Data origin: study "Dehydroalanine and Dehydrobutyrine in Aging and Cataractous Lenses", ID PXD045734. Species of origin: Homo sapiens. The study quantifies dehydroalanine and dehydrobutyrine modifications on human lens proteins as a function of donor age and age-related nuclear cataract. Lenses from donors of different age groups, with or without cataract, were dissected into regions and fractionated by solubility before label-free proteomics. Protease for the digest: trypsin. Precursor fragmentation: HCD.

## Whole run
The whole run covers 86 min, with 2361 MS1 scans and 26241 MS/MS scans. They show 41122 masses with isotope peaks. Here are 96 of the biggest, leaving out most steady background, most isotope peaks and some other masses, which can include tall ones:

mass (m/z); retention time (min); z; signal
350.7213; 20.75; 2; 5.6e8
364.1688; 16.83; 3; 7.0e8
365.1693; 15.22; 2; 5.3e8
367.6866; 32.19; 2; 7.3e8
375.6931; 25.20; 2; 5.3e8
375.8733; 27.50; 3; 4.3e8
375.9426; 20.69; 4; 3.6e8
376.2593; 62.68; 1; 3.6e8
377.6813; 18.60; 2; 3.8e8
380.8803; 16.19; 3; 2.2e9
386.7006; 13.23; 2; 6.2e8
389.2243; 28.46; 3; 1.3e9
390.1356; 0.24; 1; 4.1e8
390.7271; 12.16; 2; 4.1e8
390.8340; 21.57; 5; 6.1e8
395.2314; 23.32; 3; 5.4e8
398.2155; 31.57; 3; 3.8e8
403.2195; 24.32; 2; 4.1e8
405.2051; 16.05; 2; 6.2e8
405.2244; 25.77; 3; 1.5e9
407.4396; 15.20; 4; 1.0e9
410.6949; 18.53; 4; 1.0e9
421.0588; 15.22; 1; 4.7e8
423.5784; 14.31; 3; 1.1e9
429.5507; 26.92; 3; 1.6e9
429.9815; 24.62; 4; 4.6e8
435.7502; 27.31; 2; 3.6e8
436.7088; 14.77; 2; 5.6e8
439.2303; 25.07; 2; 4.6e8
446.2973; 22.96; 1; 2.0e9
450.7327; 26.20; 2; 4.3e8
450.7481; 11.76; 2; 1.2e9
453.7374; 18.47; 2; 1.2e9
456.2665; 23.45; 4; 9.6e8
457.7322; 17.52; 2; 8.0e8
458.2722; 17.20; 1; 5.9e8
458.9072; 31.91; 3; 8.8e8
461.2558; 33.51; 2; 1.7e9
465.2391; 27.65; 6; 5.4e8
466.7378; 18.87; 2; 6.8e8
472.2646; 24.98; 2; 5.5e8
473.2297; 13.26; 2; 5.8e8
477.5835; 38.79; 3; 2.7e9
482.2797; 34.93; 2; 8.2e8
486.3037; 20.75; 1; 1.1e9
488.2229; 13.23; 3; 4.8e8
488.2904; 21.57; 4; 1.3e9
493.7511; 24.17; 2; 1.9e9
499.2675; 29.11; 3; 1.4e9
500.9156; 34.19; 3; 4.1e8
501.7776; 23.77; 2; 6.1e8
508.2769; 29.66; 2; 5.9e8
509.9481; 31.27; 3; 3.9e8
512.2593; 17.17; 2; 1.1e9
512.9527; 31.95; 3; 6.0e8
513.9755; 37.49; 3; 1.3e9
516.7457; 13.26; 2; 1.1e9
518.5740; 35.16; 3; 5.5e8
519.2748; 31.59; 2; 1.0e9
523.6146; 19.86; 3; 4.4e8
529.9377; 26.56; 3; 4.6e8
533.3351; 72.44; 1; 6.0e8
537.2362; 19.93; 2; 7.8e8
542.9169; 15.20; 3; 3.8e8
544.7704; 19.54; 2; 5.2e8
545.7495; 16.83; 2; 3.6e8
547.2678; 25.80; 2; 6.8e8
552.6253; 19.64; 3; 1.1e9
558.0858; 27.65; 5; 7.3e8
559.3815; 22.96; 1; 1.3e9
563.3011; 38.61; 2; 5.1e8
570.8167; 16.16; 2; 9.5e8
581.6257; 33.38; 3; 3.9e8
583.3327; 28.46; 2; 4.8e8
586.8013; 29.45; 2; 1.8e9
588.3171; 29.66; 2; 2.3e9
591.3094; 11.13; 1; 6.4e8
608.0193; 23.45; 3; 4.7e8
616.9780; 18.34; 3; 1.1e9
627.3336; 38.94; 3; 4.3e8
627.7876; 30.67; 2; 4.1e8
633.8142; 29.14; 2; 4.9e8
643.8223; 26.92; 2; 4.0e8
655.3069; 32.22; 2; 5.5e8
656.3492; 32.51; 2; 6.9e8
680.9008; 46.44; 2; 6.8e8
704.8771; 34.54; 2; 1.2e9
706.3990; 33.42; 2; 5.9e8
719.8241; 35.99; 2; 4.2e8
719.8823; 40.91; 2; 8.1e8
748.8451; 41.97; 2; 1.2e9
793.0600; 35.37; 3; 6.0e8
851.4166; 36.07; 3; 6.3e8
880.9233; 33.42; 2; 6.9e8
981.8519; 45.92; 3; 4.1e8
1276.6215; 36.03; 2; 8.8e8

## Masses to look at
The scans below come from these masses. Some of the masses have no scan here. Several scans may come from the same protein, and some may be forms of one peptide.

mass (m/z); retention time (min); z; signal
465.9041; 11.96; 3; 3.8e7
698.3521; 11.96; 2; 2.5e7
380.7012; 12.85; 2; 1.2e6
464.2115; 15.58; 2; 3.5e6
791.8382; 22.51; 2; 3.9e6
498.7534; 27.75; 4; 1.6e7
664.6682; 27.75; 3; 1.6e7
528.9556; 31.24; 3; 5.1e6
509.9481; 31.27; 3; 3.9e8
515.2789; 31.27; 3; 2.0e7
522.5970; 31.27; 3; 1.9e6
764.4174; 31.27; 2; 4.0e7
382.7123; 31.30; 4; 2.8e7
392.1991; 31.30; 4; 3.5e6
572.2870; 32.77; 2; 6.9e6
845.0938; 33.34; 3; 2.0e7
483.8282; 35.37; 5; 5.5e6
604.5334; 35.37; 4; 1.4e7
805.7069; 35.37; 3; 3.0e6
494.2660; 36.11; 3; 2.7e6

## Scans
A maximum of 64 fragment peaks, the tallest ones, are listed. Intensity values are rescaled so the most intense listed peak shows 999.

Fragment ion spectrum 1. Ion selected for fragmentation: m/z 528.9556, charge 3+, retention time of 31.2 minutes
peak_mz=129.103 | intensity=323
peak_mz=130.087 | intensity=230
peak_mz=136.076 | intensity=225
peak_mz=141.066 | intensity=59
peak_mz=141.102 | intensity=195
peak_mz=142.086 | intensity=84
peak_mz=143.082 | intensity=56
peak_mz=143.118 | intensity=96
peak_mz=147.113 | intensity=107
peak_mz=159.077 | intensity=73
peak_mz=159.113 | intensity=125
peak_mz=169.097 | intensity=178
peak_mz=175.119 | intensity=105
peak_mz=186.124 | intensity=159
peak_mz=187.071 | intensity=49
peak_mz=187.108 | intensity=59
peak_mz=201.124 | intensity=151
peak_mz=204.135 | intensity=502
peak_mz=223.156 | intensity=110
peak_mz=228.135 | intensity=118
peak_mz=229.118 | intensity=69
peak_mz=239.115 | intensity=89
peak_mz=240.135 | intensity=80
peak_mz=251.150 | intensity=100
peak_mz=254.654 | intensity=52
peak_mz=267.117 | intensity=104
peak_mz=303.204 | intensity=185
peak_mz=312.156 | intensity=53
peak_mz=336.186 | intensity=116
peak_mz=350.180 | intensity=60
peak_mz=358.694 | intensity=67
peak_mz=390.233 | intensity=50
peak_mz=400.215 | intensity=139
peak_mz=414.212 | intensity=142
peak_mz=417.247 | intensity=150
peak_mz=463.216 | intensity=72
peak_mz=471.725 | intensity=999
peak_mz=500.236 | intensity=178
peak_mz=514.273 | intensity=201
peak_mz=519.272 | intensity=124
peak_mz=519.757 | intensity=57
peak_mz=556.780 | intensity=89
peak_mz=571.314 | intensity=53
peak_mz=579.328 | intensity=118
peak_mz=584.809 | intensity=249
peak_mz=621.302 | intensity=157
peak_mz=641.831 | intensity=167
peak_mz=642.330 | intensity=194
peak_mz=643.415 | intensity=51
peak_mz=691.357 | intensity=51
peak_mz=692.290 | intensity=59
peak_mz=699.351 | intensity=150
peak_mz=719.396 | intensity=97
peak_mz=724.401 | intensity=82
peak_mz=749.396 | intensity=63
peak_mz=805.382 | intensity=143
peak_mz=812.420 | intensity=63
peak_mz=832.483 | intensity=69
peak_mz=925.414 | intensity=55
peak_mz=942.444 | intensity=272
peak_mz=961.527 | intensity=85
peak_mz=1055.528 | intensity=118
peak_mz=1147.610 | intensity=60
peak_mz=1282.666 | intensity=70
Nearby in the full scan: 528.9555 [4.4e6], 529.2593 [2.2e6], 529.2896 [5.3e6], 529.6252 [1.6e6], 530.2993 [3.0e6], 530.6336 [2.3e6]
Rank 1: not identified

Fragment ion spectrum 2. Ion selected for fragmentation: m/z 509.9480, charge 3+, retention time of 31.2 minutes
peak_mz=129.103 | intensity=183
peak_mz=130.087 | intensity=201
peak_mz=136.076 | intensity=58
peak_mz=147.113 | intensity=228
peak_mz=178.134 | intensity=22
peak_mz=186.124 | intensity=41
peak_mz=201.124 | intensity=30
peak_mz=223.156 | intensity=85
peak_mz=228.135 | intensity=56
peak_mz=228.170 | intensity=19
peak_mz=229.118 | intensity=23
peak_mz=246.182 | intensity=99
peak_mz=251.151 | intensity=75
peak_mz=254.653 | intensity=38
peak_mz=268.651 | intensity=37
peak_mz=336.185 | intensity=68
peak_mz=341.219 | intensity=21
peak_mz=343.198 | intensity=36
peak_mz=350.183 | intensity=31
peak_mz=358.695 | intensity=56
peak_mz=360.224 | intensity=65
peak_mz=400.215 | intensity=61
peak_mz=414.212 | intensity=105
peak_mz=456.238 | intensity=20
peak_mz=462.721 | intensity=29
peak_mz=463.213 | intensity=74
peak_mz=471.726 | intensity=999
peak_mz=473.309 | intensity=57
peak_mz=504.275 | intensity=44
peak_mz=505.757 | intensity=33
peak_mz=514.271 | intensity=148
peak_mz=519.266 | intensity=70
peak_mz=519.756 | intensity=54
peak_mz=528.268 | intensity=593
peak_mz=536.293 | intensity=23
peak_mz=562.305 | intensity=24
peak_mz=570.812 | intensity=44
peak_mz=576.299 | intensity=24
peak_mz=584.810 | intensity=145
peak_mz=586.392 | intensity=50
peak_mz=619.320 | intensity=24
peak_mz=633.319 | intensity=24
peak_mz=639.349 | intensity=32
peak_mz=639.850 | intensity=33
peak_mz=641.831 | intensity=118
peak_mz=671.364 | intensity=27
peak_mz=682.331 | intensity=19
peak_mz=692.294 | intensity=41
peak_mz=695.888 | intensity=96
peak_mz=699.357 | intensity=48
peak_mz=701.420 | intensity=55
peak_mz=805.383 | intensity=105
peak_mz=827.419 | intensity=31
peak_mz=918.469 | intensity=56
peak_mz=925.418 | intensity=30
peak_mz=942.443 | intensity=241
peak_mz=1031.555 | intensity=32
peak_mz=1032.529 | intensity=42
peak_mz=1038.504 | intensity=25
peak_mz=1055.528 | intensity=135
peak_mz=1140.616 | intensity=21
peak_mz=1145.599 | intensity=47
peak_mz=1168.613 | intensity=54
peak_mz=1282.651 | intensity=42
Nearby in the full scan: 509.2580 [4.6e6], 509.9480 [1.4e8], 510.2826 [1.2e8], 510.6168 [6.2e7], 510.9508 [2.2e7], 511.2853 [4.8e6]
Rank 1: HLREYQDLLNVK 99%
Protein: Vimentin (VIM, P08670) (or a close relative)
Fragment annotation:
ion	m/z
y1	147.113
y2	246.182
y3	360.224
y4	473.309
y5	586.392
y6	701.420
y10 2+	639.349
y11 2+	695.888
b2	251.151
b4	536.293
b4 2+	268.651
b5	699.357
b5 2+	350.183
b6	827.419
b6 2+	414.212
b7	942.443
b7 2+	471.726
b8	1055.528
b8 2+	528.268
b9	1168.613
b9 2+	584.810
b10	1282.651
b10 2+	641.831
y1-H2O	129.103
y1-NH3	130.087
y2-H2O	228.170
y3-NH3	343.198
b4-NH3	519.266
b5-NH3	682.331
b7-NH3	925.418
b7-H2O 2+	462.721
b7-NH3 2+	463.213
b8-NH3	1038.504
b8-NH3 2+	519.756
b9-NH3 2+	576.299
b10-NH3 2+	633.319
a2	223.156
a5	671.364
a9	1140.616
prec-NH3 3+	504.275
int. DL-CO	201.124
int. LN	228.135
int. DL	229.118
int. LLN	341.219
immonium Y	136.076
y10 2+ M+1	639.850

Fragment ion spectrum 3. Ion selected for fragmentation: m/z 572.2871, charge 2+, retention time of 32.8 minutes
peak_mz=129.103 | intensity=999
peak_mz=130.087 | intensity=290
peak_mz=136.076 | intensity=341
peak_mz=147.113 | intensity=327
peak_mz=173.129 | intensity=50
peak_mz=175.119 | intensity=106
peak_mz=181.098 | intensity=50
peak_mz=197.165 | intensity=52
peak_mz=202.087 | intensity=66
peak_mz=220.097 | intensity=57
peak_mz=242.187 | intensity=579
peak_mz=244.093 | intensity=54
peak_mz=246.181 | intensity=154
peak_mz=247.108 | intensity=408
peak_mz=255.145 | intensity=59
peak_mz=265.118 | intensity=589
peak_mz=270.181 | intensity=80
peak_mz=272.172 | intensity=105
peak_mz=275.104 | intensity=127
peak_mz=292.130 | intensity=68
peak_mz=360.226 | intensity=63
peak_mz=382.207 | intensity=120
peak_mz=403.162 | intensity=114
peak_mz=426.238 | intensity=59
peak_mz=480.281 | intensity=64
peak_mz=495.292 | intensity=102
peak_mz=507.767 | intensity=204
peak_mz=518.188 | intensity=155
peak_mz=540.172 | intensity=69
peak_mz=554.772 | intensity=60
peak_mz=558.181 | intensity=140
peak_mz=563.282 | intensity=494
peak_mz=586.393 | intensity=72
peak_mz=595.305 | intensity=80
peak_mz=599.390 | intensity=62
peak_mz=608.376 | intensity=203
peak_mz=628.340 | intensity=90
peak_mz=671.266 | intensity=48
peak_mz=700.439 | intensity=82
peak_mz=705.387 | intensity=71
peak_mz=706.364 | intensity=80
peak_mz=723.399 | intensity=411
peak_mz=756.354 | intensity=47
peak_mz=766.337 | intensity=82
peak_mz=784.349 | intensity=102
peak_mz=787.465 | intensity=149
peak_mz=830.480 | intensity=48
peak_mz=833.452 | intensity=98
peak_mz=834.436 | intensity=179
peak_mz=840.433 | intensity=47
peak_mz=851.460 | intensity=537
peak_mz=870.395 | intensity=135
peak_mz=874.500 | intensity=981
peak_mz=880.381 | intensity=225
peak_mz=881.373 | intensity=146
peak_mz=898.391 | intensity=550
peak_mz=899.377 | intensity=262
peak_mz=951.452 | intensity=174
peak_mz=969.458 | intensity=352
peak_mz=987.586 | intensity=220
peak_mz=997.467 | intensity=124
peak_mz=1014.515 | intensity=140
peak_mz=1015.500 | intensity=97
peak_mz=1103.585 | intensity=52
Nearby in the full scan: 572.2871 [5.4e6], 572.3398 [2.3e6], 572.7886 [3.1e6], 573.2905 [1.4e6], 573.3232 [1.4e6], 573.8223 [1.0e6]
Against scan 2, the neutral mass is about 384.26 Da lighter. Shared peaks include scan 2's y1, y2, y3 and y5. Moved by the same mass: scan 2's b7 to 558.181 (b4 here), b8 to 671.266 (b5 here), b9 to 784.349 (b6 here), b10 to 898.391 (b7 here).
Rank 1: EYQDLLNVK with a sodium ion in place of a proton (+21.982 Da) (unlocalised) 90%
Protein: Vimentin (VIM, P08670) (or a close relative)
Fragment annotation:
ion	m/z
y1	147.113
y2	246.181
y3	360.226
y5	586.393
y6	723.399
y7	851.460
y7 2+	426.238
y8	1014.515
y8 2+	507.767
b4	558.181
b5	671.266
b6	784.349
b7	898.391
b8	997.467
y1-H2O	129.103
y1-NH3	130.087
y6-H2O	705.387
y7-H2O	833.452
y7-NH3	834.436
b2-H2O	275.104
b3-H2O	403.162
b4-H2O	540.172
b6-H2O	766.337
b7-H2O	880.381
b7-NH3	881.373
a2	265.118
a6	756.354
a7	870.395
prec-H2O 2+	563.282
int. YQ	292.130
immonium Y	136.076

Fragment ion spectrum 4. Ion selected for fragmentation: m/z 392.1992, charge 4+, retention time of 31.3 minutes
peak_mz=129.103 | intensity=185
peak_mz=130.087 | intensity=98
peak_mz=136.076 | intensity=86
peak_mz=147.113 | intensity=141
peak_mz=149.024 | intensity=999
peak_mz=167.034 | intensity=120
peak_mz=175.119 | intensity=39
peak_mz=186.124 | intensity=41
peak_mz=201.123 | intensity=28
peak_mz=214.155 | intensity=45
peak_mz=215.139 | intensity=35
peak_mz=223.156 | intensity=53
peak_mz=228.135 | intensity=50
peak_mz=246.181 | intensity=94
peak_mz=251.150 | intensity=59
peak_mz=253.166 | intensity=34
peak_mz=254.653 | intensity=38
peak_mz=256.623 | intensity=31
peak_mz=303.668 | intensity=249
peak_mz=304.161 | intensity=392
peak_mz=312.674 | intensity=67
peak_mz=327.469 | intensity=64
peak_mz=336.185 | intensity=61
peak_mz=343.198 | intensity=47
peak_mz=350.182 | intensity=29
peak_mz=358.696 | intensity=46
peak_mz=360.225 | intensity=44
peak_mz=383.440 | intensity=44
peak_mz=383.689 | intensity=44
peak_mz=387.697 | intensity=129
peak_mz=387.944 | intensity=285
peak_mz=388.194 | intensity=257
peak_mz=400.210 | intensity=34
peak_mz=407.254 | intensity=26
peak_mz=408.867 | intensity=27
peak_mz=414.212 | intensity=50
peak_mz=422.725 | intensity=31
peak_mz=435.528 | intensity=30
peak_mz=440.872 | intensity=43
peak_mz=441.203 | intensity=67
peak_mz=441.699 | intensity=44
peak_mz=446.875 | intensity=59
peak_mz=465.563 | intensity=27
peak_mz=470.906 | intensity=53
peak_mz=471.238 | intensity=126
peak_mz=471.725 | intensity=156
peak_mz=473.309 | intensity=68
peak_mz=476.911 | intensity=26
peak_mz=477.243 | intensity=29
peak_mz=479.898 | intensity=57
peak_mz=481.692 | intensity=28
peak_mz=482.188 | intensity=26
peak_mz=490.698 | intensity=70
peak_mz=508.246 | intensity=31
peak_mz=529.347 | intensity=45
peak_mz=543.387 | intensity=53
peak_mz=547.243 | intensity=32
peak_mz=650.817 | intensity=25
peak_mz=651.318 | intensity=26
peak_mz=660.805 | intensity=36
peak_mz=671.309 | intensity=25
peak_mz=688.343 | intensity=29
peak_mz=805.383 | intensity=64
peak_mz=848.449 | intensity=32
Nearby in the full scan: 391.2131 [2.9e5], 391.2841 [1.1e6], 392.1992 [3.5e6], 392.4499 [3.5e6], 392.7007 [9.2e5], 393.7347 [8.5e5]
Against scan 2, this peptide measures about 37.95 Da heavier. Recurring here: that scan's b2, b5 2+, b6 2+, y1, y2, y3 and y4. Moved by the same mass, divided by the ion's charge: scan 2's b7 2+ to 490.698, b8 2+ to 547.243, b10 2+ to 660.805.
Rank 1: HLREYQDLLNVK plus a calcium ion in place of two protons (+37.947 Da), site not determined 90%
Protein: Vimentin (VIM, P08670) (or a close relative)
Fragment annotation:
ion	m/z
y1	147.113
y2	246.181
y3	360.225
y4	473.309
y11 3+	476.911
b2	251.150
b3	407.254
b5 2+	350.182
b6 2+	414.212
b7 2+	490.698
b7 3+	327.469
b8 2+	547.243
b10 2+	660.805
b10 3+	440.872
y1-H2O	129.103
y1-NH3	130.087
y3-NH3	343.198
b7-H2O 2+	481.692
b7-NH3 2+	482.188
a2	223.156
prec-H2O 4+	387.697
prec-NH3 4+	387.944
immonium Y	136.076
prec-NH3 4+ M+1	388.194
b10 3+ M+1	441.203
y11 3+ M+1	477.243

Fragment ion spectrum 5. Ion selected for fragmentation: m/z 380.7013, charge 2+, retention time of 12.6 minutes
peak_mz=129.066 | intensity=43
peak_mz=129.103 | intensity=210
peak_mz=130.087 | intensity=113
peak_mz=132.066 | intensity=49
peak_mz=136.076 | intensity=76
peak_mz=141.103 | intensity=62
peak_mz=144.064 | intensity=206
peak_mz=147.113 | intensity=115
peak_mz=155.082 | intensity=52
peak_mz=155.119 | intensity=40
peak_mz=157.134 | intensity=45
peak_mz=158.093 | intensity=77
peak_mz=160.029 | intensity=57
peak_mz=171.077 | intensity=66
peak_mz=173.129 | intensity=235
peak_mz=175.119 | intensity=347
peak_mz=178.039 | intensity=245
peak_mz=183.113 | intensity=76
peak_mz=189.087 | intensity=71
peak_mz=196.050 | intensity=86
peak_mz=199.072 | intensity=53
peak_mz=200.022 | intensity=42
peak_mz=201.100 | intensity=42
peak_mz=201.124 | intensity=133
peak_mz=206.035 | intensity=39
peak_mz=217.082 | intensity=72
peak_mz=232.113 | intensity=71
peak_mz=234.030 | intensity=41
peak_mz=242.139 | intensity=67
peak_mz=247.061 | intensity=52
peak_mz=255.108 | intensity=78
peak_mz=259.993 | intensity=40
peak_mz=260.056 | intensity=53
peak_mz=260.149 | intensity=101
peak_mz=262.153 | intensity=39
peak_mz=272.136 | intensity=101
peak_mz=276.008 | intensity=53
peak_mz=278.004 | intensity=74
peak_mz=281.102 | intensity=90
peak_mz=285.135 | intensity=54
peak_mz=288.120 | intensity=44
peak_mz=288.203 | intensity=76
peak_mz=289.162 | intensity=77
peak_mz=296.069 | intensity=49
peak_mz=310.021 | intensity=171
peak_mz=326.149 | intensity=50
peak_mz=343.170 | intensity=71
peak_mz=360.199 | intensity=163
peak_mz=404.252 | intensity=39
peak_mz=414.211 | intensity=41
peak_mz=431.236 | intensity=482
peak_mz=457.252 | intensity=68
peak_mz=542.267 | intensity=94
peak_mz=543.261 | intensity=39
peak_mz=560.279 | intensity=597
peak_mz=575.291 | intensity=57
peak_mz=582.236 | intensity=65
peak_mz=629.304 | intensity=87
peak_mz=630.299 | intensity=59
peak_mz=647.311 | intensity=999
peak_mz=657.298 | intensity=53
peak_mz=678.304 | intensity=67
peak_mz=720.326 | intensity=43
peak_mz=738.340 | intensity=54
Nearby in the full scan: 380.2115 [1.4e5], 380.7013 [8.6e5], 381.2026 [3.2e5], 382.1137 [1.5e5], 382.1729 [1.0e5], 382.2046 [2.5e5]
Rank 1: LSEAANR 99%
Protein: Vimentin (VIM, P08670)
Fragment annotation:
ion	m/z
y1	175.119
y2	289.162
y3	360.199
y4	431.236
y5	560.279
y6	647.311
b2	201.124
y1-NH3	158.093
y2-NH3	272.136
y3-NH3	343.170
y4-NH3	414.211
y5-H2O	542.267
y6-H2O	629.304
b2-H2O	183.113
a2	173.129
int. SE-CO	189.087
int. SE-H2O	199.072
int. SE	217.082
int. SEA	288.120

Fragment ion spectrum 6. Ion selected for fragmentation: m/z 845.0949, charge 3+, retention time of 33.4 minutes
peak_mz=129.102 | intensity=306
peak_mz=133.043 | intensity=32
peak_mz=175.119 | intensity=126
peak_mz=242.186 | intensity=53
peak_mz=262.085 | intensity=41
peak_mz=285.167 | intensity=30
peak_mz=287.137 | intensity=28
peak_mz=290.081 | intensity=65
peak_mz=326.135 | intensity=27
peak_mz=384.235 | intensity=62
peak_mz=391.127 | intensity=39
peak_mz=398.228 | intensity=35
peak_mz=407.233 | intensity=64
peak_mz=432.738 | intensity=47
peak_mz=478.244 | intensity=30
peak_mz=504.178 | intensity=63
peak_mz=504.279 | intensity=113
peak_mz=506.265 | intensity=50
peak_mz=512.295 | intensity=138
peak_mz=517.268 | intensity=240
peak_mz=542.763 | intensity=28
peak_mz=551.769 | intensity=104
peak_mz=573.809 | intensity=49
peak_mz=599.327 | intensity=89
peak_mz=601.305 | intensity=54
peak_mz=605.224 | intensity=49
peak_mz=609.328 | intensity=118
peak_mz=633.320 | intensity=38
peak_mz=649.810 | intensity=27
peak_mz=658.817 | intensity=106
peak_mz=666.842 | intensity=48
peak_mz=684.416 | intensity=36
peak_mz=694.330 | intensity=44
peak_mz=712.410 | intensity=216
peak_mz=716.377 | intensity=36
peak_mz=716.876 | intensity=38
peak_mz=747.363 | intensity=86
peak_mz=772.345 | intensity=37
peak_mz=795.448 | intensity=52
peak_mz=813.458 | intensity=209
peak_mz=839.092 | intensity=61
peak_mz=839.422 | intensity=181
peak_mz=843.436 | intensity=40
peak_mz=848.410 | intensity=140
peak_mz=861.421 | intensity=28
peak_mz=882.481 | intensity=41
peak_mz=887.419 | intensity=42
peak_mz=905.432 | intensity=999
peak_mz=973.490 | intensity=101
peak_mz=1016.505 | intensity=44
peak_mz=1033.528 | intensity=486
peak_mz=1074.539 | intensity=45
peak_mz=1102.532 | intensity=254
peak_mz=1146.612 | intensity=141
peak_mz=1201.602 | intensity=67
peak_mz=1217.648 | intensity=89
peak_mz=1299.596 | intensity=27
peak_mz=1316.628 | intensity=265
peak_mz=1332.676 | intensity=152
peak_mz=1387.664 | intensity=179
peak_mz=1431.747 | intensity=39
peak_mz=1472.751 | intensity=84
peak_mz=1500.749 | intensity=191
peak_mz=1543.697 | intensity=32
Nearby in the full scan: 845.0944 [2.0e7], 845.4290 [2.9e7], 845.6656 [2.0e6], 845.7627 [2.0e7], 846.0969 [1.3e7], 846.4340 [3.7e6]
Rank 1: RQVQSLTC[Carbamidomethyl]EVDALKGTNESLER 99%
Protein: Vimentin (VIM, P08670)
Fragment annotation:
ion	m/z
y1	175.119
y4	504.279
y5	633.320
y6	747.363
y7	848.410
y8	905.432
y9	1033.528
y9 2+	517.268
y10	1146.612
y10 2+	573.809
y11	1217.648
y11 2+	609.328
y12	1332.676
y12 2+	666.842
y13	1431.747
y13 2+	716.377
b2	285.167
b3	384.235
b4	512.295
b5	599.327
b6	712.410
b7	813.458
b7 2+	407.233
b8	973.490
b9	1102.532
b9 2+	551.769
b10	1201.602
b10 2+	601.305
b11	1316.628
b11 2+	658.817
b12	1387.664
b12 2+	694.330
b13	1500.749
b15 2+	843.436
y2-NH3	287.137
y8-H2O	887.419
y9-NH3	1016.505
b7-H2O	795.448
b7-H2O 2+	398.228
b8-H2O 2+	478.244
b9-H2O 2+	542.763
b11-NH3	1299.596
b11-H2O 2+	649.810
a6	684.416
a9	1074.539
a13	1472.751
prec-H2O 3+	839.092
prec-NH3 3+	839.422
int. LK	242.186
int. TC[Carbamidomethyl]	262.085
int. C[Carbamidomethyl]E	290.081
int. TC[Carbamidomethyl]E	391.127
int. C[Carbamidomethyl]EVD	504.178
immonium C(cam)	133.043
y13 2+ M+1	716.876

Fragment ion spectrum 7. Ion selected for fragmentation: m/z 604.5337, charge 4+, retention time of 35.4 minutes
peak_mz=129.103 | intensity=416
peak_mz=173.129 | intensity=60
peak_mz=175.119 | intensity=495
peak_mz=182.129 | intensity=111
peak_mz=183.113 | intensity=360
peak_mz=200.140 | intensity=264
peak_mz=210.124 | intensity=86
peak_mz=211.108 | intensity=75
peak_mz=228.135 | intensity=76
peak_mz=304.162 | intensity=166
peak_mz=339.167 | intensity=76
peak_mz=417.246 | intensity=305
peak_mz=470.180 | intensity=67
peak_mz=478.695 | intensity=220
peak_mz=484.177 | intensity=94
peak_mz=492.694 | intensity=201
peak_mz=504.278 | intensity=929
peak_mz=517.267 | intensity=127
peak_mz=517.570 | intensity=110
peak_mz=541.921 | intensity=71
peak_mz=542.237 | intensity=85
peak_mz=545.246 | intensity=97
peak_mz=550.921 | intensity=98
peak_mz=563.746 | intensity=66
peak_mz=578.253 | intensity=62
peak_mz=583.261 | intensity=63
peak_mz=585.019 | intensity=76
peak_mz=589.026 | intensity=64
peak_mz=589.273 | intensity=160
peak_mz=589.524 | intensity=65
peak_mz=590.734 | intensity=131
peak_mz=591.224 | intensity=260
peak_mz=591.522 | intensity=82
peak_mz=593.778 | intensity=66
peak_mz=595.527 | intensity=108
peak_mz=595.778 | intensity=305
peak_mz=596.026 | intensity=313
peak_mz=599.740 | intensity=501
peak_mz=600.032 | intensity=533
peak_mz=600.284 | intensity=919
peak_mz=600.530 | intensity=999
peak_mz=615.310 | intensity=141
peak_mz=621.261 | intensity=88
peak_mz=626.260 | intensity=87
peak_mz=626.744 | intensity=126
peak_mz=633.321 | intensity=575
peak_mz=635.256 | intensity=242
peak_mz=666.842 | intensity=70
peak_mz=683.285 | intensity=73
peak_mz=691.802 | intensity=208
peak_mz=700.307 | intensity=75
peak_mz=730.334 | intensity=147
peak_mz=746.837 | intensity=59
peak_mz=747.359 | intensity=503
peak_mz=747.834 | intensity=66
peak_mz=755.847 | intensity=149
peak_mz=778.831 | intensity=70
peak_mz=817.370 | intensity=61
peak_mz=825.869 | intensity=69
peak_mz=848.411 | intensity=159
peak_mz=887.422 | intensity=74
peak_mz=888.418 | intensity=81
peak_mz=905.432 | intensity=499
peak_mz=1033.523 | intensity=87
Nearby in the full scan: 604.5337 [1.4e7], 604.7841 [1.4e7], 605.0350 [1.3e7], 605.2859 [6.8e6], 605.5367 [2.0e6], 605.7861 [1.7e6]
Relative to scan 6, the neutral mass is about 118.16 Da lighter. The peaks in common include scan 6's y4, y5, y6, y7, y8, y9, y9 2+ and y12 2+.
Rank 1: QVQSLTC[Carbamidomethyl]EVDALKGTNESLER with a calcium ion in place of two protons (+37.947 Da) (unlocalised) 90%
Protein: Vimentin (VIM, P08670)
Fragment annotation:
ion	m/z
y1	175.119
y2	304.162
y3	417.246
y4	504.278
y5	633.321
y6	747.359
y7	848.411
y8	905.432
y9	1033.523
y9 2+	517.267
y12 2+	666.842
b2	228.135
b13 2+	755.847
y5-H2O	615.310
y6-NH3	730.334
y8-H2O	887.422
b2-H2O	210.124
b2-NH3	211.108
b3-NH3	339.167
b13-H2O 2+	746.837
a2	200.140
prec-H2O 4+	600.032
prec-NH3 4+	600.284
prec-NH3 4+ M+1	600.530
y8-H2O M+1	888.418

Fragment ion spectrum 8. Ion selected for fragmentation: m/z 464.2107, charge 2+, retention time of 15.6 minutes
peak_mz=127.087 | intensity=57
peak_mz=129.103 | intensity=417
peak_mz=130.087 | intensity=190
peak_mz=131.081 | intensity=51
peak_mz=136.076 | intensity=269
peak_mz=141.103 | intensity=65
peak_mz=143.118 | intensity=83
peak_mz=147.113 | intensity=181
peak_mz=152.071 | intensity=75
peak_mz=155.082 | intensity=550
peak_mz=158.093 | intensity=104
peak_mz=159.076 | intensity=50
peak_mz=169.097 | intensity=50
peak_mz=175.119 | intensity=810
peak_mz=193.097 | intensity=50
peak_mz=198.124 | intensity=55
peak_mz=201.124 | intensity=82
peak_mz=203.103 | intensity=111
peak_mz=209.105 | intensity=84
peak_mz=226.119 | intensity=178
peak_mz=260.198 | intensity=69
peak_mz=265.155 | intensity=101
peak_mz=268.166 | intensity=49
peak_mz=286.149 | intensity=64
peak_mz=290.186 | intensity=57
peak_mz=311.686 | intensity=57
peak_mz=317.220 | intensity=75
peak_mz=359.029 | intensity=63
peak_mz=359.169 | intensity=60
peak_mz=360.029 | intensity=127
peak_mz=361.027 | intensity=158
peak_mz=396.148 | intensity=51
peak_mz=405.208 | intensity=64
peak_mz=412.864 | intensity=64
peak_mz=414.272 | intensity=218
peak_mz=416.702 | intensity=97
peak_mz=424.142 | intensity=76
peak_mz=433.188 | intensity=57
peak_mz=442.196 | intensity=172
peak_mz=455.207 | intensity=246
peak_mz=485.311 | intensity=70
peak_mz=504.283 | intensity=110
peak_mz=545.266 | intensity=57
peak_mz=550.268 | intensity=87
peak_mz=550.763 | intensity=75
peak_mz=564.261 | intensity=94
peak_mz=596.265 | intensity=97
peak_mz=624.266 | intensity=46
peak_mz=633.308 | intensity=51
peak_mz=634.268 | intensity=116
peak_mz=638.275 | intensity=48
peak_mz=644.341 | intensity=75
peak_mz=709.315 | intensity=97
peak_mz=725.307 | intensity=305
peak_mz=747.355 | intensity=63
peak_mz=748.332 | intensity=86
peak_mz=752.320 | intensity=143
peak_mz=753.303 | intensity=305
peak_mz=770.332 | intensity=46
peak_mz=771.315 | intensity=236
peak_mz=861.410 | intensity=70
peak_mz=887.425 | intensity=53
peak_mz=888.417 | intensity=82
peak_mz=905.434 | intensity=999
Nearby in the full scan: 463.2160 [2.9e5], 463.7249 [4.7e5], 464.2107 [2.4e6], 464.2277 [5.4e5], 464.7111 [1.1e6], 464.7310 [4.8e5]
Rank 1: GTNESLER plus a sodium ion in place of a proton (+21.982 Da), site not determined 90%
Protein: Vimentin (VIM, P08670) (or a close relative)
Fragment annotation:
ion	m/z
y1	175.119
y4	504.283
b2	159.076
b4	424.142
b6	624.266
b7	753.303
y1-NH3	158.093
y2-H2O	286.149
y5-NH3	638.275
y6-NH3	752.320
a2	131.081
a4	396.148
a6	596.265
a7	725.307
prec-H2O 2+	455.207

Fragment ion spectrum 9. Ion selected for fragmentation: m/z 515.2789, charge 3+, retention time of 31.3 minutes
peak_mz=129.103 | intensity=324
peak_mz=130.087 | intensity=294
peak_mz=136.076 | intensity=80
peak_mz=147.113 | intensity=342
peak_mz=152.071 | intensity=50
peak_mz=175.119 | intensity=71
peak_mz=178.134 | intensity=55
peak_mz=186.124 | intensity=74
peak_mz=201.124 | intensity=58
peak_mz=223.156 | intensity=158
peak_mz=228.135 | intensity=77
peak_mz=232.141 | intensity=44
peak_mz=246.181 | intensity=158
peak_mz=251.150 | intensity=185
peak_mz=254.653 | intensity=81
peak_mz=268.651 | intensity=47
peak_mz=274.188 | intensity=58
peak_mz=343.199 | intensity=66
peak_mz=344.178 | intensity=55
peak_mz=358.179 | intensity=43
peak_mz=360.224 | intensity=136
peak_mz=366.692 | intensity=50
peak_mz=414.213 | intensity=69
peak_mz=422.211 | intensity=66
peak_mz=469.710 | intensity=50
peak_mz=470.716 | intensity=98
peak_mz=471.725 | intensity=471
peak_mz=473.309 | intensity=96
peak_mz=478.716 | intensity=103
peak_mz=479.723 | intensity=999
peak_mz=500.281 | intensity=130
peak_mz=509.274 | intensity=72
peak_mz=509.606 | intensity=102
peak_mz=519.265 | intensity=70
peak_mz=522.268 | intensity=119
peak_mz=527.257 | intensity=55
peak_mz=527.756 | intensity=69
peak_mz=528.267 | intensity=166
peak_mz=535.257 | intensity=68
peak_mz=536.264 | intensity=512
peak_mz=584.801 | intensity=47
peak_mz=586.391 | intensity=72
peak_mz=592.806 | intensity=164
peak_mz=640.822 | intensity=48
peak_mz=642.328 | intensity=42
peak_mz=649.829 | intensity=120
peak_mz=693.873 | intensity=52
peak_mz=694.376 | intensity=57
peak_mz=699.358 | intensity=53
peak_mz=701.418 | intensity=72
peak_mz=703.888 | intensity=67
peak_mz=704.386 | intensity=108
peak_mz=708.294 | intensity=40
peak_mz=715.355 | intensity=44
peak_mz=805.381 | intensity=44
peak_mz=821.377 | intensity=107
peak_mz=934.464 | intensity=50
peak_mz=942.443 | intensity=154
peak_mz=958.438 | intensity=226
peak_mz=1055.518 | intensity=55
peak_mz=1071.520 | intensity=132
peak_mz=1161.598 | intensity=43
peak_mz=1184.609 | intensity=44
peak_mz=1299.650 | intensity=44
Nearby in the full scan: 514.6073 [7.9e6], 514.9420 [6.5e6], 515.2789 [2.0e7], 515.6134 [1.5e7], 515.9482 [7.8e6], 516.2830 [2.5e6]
Rank 1: none found

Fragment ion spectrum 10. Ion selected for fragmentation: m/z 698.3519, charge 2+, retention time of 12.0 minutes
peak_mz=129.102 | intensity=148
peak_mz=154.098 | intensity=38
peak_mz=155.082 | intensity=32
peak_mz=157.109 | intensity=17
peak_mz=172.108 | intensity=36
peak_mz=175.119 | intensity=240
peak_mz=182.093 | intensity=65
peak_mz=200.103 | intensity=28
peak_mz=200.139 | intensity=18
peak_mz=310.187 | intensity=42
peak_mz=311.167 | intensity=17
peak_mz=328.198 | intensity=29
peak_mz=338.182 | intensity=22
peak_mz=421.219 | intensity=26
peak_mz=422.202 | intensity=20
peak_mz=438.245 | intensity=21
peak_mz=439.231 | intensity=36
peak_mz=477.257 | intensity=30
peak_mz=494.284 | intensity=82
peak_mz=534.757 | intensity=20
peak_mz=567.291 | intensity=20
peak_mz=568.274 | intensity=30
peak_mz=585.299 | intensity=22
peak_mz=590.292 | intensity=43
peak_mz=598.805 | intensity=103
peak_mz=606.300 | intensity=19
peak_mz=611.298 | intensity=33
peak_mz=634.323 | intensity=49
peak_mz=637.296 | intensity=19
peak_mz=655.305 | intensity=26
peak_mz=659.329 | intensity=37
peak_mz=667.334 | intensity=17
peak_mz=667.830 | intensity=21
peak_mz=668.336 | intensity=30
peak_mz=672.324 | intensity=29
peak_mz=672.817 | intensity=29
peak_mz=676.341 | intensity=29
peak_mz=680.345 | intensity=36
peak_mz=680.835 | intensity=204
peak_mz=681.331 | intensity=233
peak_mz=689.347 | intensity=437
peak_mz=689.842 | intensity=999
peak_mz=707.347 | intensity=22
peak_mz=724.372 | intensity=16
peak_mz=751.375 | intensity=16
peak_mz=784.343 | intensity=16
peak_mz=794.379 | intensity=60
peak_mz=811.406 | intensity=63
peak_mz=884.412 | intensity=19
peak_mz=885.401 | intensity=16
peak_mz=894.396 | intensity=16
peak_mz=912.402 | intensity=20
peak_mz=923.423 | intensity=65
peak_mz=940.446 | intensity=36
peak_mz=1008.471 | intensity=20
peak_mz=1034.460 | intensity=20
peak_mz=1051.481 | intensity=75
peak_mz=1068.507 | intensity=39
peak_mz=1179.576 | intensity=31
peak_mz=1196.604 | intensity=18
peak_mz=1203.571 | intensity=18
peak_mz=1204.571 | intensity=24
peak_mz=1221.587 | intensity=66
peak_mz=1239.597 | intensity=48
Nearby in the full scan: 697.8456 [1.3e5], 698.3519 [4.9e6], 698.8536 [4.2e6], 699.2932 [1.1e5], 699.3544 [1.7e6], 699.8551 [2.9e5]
Rank 1: QAKQESTEYRR 99%
Protein: Vimentin (VIM, P08670)
Fragment annotation:
ion	m/z
y1	175.119
y3	494.284
y5	724.372
y6	811.406
y7	940.446
y8	1068.507
y8 2+	534.757
y9	1196.604
y9 2+	598.805
y10 2+	634.323
b2	200.103
b3	328.198
b5	585.299
b10	1221.587
b10 2+	611.298
y1-H2O	157.109
y3-NH3	477.257
y4-NH3	606.300
y5-NH3	707.347
y6-NH3	794.379
y7-NH3	923.423
y8-NH3	1051.481
y9-NH3	1179.576
y9-NH3 2+	590.292
b2-H2O	182.093
b3-H2O	310.187
b4-H2O	438.245
b4-NH3	439.231
b5-H2O	567.291
b5-NH3	568.274
b6-NH3	655.305
b8-H2O	884.412
b8-NH3	885.401
b10-H2O	1203.571
a2	172.108
prec-H2O 2+	689.347
prec-NH3 2+	689.842
int. AK	200.139
b10-H2O M+1	1204.571

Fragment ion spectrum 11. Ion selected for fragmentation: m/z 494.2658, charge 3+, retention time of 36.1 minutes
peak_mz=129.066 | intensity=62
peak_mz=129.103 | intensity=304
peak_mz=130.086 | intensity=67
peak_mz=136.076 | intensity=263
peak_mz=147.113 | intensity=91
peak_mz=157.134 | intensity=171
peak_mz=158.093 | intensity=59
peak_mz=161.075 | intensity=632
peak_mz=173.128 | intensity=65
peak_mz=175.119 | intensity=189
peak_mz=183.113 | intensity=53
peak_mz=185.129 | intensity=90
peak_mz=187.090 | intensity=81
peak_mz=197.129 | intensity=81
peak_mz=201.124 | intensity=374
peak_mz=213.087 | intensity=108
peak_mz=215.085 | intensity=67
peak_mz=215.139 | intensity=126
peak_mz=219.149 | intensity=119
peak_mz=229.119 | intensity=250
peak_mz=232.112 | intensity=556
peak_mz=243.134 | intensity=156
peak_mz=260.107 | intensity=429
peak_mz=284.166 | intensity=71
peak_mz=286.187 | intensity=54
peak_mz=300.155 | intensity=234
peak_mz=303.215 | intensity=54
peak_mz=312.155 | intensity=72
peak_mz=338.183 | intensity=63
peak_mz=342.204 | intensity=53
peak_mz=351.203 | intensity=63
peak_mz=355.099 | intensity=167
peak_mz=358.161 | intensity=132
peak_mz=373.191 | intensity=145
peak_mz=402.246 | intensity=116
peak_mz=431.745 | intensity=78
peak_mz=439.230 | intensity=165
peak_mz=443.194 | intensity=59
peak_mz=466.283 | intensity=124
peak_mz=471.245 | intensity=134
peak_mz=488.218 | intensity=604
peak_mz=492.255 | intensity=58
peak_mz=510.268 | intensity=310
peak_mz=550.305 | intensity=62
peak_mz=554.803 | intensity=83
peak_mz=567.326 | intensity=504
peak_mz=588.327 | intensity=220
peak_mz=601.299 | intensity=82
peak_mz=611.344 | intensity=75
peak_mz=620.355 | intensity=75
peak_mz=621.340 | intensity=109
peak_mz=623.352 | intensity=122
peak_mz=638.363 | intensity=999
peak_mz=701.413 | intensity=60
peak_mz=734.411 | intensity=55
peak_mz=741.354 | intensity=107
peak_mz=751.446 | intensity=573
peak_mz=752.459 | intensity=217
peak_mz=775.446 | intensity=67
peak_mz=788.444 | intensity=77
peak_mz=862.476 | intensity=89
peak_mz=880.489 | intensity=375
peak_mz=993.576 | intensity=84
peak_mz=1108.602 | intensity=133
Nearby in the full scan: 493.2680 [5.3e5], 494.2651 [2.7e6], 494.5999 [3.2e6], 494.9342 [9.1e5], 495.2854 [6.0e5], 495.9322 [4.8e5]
Rank 1: [Carbamidomethyl]-MALDIEIATYRK 70%; alternatively other 30%
Protein: Vimentin (VIM, P08670) (or a close relative), if the peptide is right
Fragment annotation:
ion	m/z
y1	147.113
y2	303.215
y3	466.283
y4	567.326
y4 2+	284.166
y5	638.363
y6	751.446
y7	880.489
y8	993.576
y9	1108.602
y9 2+	554.803
y10 2+	611.344
b2	260.107
b3	373.191
b4	488.218
b5	601.299
y1-H2O	129.103
y1-NH3	130.086
y2-NH3	286.187
y4-NH3	550.305
y5-H2O	620.355
y5-NH3	621.340
y7-H2O	862.476
y7-H2O 2+	431.745
a1	161.075
a2	232.112
int. AL-CO	157.134
int. AL	185.129
int. LD-CO	201.124
int. IE-CO	215.139
int. LD	229.119
int. IE	243.134
int. ALD	300.155
int. LDI	342.204
int. DIE	358.161
int. LDIE	471.245
int. ATYR	492.255
immonium Y	136.076

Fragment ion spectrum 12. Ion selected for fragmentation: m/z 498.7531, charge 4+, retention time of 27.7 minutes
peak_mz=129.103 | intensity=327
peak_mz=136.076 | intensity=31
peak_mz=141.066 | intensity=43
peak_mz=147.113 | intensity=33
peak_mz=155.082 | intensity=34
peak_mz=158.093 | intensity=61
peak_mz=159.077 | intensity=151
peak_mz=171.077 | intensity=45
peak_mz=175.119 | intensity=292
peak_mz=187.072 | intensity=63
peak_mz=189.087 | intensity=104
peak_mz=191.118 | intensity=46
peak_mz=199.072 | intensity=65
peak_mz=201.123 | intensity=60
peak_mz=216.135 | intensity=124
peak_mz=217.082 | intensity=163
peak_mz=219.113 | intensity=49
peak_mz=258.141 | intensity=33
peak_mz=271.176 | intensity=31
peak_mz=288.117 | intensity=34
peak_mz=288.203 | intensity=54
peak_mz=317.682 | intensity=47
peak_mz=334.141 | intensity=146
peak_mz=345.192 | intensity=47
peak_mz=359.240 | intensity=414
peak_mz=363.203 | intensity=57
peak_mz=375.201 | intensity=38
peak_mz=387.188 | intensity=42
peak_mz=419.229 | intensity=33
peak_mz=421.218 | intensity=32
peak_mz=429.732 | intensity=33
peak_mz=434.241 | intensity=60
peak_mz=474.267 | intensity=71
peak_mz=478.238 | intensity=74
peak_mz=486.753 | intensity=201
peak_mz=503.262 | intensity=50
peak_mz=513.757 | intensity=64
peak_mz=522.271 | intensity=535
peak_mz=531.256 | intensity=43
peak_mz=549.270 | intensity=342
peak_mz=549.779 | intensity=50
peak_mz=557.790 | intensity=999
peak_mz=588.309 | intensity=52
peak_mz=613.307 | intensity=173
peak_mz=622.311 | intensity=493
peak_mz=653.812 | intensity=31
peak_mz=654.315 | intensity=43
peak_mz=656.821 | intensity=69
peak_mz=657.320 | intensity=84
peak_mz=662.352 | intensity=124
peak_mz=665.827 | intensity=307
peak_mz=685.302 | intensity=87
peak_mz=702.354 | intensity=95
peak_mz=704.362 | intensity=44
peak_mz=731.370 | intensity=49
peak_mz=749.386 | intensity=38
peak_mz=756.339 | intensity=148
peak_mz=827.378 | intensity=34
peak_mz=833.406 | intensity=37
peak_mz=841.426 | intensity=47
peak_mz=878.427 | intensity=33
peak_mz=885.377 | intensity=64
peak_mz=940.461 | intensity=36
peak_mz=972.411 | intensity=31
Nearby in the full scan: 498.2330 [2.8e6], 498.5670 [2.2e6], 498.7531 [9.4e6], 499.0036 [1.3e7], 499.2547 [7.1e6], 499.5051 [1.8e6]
Rank 1: SKFADLSEAANRNNDALR 99%
Protein: Vimentin (VIM, P08670)
Fragment annotation:
ion	m/z
y1	175.119
y2	288.203
y3	359.240
y4	474.267
y5	588.309
y6	702.354
y7 2+	429.732
y8 2+	486.753
y9 2+	522.271
y10 2+	557.790
y11 2+	622.311
y12 2+	665.827
b2	216.135
b3	363.203
b4	434.241
b5	549.270
b6	662.352
b7	749.386
b8	878.427
y1-NH3	158.093
y2-NH3	271.176
y7-NH3	841.426
y7-NH3 2+	421.218
y8-NH3 2+	478.238
y9-NH3 2+	513.757
y11-H2O 2+	613.307
y12-H2O 2+	656.821
y12-NH3 2+	657.320
b3-H2O	345.192
b5-H2O	531.256
b7-H2O	731.370
int. AD-CO	159.077
int. AD	187.072
int. SE-CO	189.087
int. FA-CO	191.118
int. SE-H2O	199.072
int. LS	201.123
int. SE	217.082
int. FA	219.113
int. SEA	288.117
int. FAD	334.141
int. ADLS	387.188

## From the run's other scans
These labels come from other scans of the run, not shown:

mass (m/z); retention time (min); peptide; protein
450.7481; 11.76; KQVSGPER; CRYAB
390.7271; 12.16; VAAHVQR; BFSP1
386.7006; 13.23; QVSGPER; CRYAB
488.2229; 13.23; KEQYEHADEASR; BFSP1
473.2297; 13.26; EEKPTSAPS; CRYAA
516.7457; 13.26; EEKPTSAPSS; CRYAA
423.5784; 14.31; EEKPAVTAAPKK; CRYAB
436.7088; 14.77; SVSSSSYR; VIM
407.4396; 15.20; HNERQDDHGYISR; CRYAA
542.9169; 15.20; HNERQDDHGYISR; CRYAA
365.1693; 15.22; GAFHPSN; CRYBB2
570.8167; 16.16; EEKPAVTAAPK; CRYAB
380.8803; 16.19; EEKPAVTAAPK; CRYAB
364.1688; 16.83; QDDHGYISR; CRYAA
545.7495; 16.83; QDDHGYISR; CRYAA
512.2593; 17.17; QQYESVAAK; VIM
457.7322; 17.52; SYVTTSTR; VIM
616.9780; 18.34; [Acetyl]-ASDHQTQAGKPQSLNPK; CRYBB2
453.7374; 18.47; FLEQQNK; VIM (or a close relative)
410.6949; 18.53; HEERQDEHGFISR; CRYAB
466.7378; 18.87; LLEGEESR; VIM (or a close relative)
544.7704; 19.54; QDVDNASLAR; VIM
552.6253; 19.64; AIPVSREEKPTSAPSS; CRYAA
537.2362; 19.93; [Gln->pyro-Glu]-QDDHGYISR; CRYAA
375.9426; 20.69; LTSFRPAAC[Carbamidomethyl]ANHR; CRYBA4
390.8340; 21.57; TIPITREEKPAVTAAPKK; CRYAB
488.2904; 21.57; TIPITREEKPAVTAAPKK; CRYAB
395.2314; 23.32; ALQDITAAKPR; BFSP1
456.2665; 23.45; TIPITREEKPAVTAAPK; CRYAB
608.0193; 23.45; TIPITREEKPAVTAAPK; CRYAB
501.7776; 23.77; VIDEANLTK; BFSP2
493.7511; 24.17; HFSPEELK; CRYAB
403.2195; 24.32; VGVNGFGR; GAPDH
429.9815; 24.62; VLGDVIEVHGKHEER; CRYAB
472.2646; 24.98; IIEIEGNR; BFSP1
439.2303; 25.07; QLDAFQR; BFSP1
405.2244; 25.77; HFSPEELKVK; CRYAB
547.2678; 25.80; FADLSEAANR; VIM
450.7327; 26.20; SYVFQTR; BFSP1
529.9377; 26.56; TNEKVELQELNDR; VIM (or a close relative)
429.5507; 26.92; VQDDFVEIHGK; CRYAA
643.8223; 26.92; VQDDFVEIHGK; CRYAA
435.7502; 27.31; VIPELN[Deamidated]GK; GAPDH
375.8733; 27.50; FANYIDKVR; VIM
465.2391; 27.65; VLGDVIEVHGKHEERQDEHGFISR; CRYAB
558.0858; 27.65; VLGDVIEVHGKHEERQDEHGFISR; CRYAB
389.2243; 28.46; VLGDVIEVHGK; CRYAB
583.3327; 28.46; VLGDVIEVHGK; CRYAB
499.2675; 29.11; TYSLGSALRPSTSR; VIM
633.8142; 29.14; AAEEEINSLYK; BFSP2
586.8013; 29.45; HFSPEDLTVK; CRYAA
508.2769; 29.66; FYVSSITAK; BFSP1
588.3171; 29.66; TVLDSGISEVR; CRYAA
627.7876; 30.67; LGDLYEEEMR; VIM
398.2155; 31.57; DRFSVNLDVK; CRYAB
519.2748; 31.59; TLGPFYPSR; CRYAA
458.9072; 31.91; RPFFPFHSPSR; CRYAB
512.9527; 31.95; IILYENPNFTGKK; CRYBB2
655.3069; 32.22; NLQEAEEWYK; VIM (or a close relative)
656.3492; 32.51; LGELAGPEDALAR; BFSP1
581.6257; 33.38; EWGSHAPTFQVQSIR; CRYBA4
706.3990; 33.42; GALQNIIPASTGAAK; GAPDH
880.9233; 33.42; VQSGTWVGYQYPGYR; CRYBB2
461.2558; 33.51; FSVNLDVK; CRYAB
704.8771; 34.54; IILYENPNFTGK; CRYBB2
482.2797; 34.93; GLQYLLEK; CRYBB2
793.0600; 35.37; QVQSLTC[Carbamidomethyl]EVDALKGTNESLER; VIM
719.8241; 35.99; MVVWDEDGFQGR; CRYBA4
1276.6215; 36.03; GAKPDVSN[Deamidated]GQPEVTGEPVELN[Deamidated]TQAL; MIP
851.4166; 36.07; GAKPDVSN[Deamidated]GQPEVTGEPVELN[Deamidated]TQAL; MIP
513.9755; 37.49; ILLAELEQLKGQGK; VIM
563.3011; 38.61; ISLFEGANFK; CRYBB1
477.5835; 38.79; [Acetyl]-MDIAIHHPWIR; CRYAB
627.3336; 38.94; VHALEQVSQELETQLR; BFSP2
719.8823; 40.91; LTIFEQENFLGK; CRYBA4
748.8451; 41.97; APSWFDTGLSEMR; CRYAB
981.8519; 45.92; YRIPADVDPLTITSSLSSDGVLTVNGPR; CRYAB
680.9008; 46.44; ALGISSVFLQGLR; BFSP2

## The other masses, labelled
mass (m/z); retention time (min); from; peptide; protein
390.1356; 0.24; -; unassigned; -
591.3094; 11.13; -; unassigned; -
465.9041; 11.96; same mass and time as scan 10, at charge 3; QAKQESTEYRR; VIM
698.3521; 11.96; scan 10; QAKQESTEYRR; VIM
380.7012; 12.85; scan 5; LSEAANR; VIM
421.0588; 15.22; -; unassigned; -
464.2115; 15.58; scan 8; GTNESLER with a sodium ion in place of a proton (+21.982 Da); the site is not settled; VIM (or a close relative)
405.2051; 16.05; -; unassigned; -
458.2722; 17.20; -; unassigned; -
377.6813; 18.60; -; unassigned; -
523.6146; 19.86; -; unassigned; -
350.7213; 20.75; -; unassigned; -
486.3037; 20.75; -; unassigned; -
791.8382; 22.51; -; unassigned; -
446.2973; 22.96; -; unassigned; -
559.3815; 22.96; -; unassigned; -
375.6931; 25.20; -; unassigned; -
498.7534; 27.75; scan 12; SKFADLSEAANRNNDALR; VIM
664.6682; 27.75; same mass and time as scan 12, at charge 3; SKFADLSEAANRNNDALR; VIM
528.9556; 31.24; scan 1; unassigned; -
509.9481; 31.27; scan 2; HLREYQDLLNVK; VIM (or a close relative)
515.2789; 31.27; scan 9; unassigned; -
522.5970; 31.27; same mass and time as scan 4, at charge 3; HLREYQDLLNVK, carrying a calcium ion in place of two protons (+37.947 Da) at an undetermined site; VIM (or a close relative)
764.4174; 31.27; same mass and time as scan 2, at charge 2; HLREYQDLLNVK; VIM (or a close relative)
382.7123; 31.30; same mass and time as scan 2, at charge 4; HLREYQDLLNVK; VIM (or a close relative)
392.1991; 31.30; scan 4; HLREYQDLLNVK and a calcium ion in place of two protons (+37.947 Da), position not fixed by the fragments; VIM (or a close relative)
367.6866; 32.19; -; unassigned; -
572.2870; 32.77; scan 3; EYQDLLNVK + a sodium ion in place of a proton (+21.982 Da) (site open); VIM (or a close relative)
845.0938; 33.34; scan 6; RQVQSLTC[Carbamidomethyl]EVDALKGTNESLER; VIM
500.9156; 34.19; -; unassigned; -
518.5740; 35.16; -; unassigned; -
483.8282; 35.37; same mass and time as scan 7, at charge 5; QVQSLTC[Carbamidomethyl]EVDALKGTNESLER plus a calcium ion in place of two protons (+37.947 Da), site not determined; VIM
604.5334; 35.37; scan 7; QVQSLTC[Carbamidomethyl]EVDALKGTNESLER and a calcium ion in place of two protons (+37.947 Da), position not fixed by the fragments; VIM
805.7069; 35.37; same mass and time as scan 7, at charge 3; QVQSLTC[Carbamidomethyl]EVDALKGTNESLER and a calcium ion in place of two protons (+37.947 Da), position not fixed by the fragments; VIM
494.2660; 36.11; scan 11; [Carbamidomethyl]-MALDIEIATYRK (uncertain); VIM (or a close relative), if the peptide is right
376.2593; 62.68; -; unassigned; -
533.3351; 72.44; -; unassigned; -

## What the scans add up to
- Scans 2, 3, 4, 5, 6, 7, 8, 10 and 12: 8 peptides of Vimentin (VIM, P08670). These scans cover residues 293-342 and 379-390 of its 466 residues. 3 of the peptides could also come from a close relative. Scan 11 may belong here too.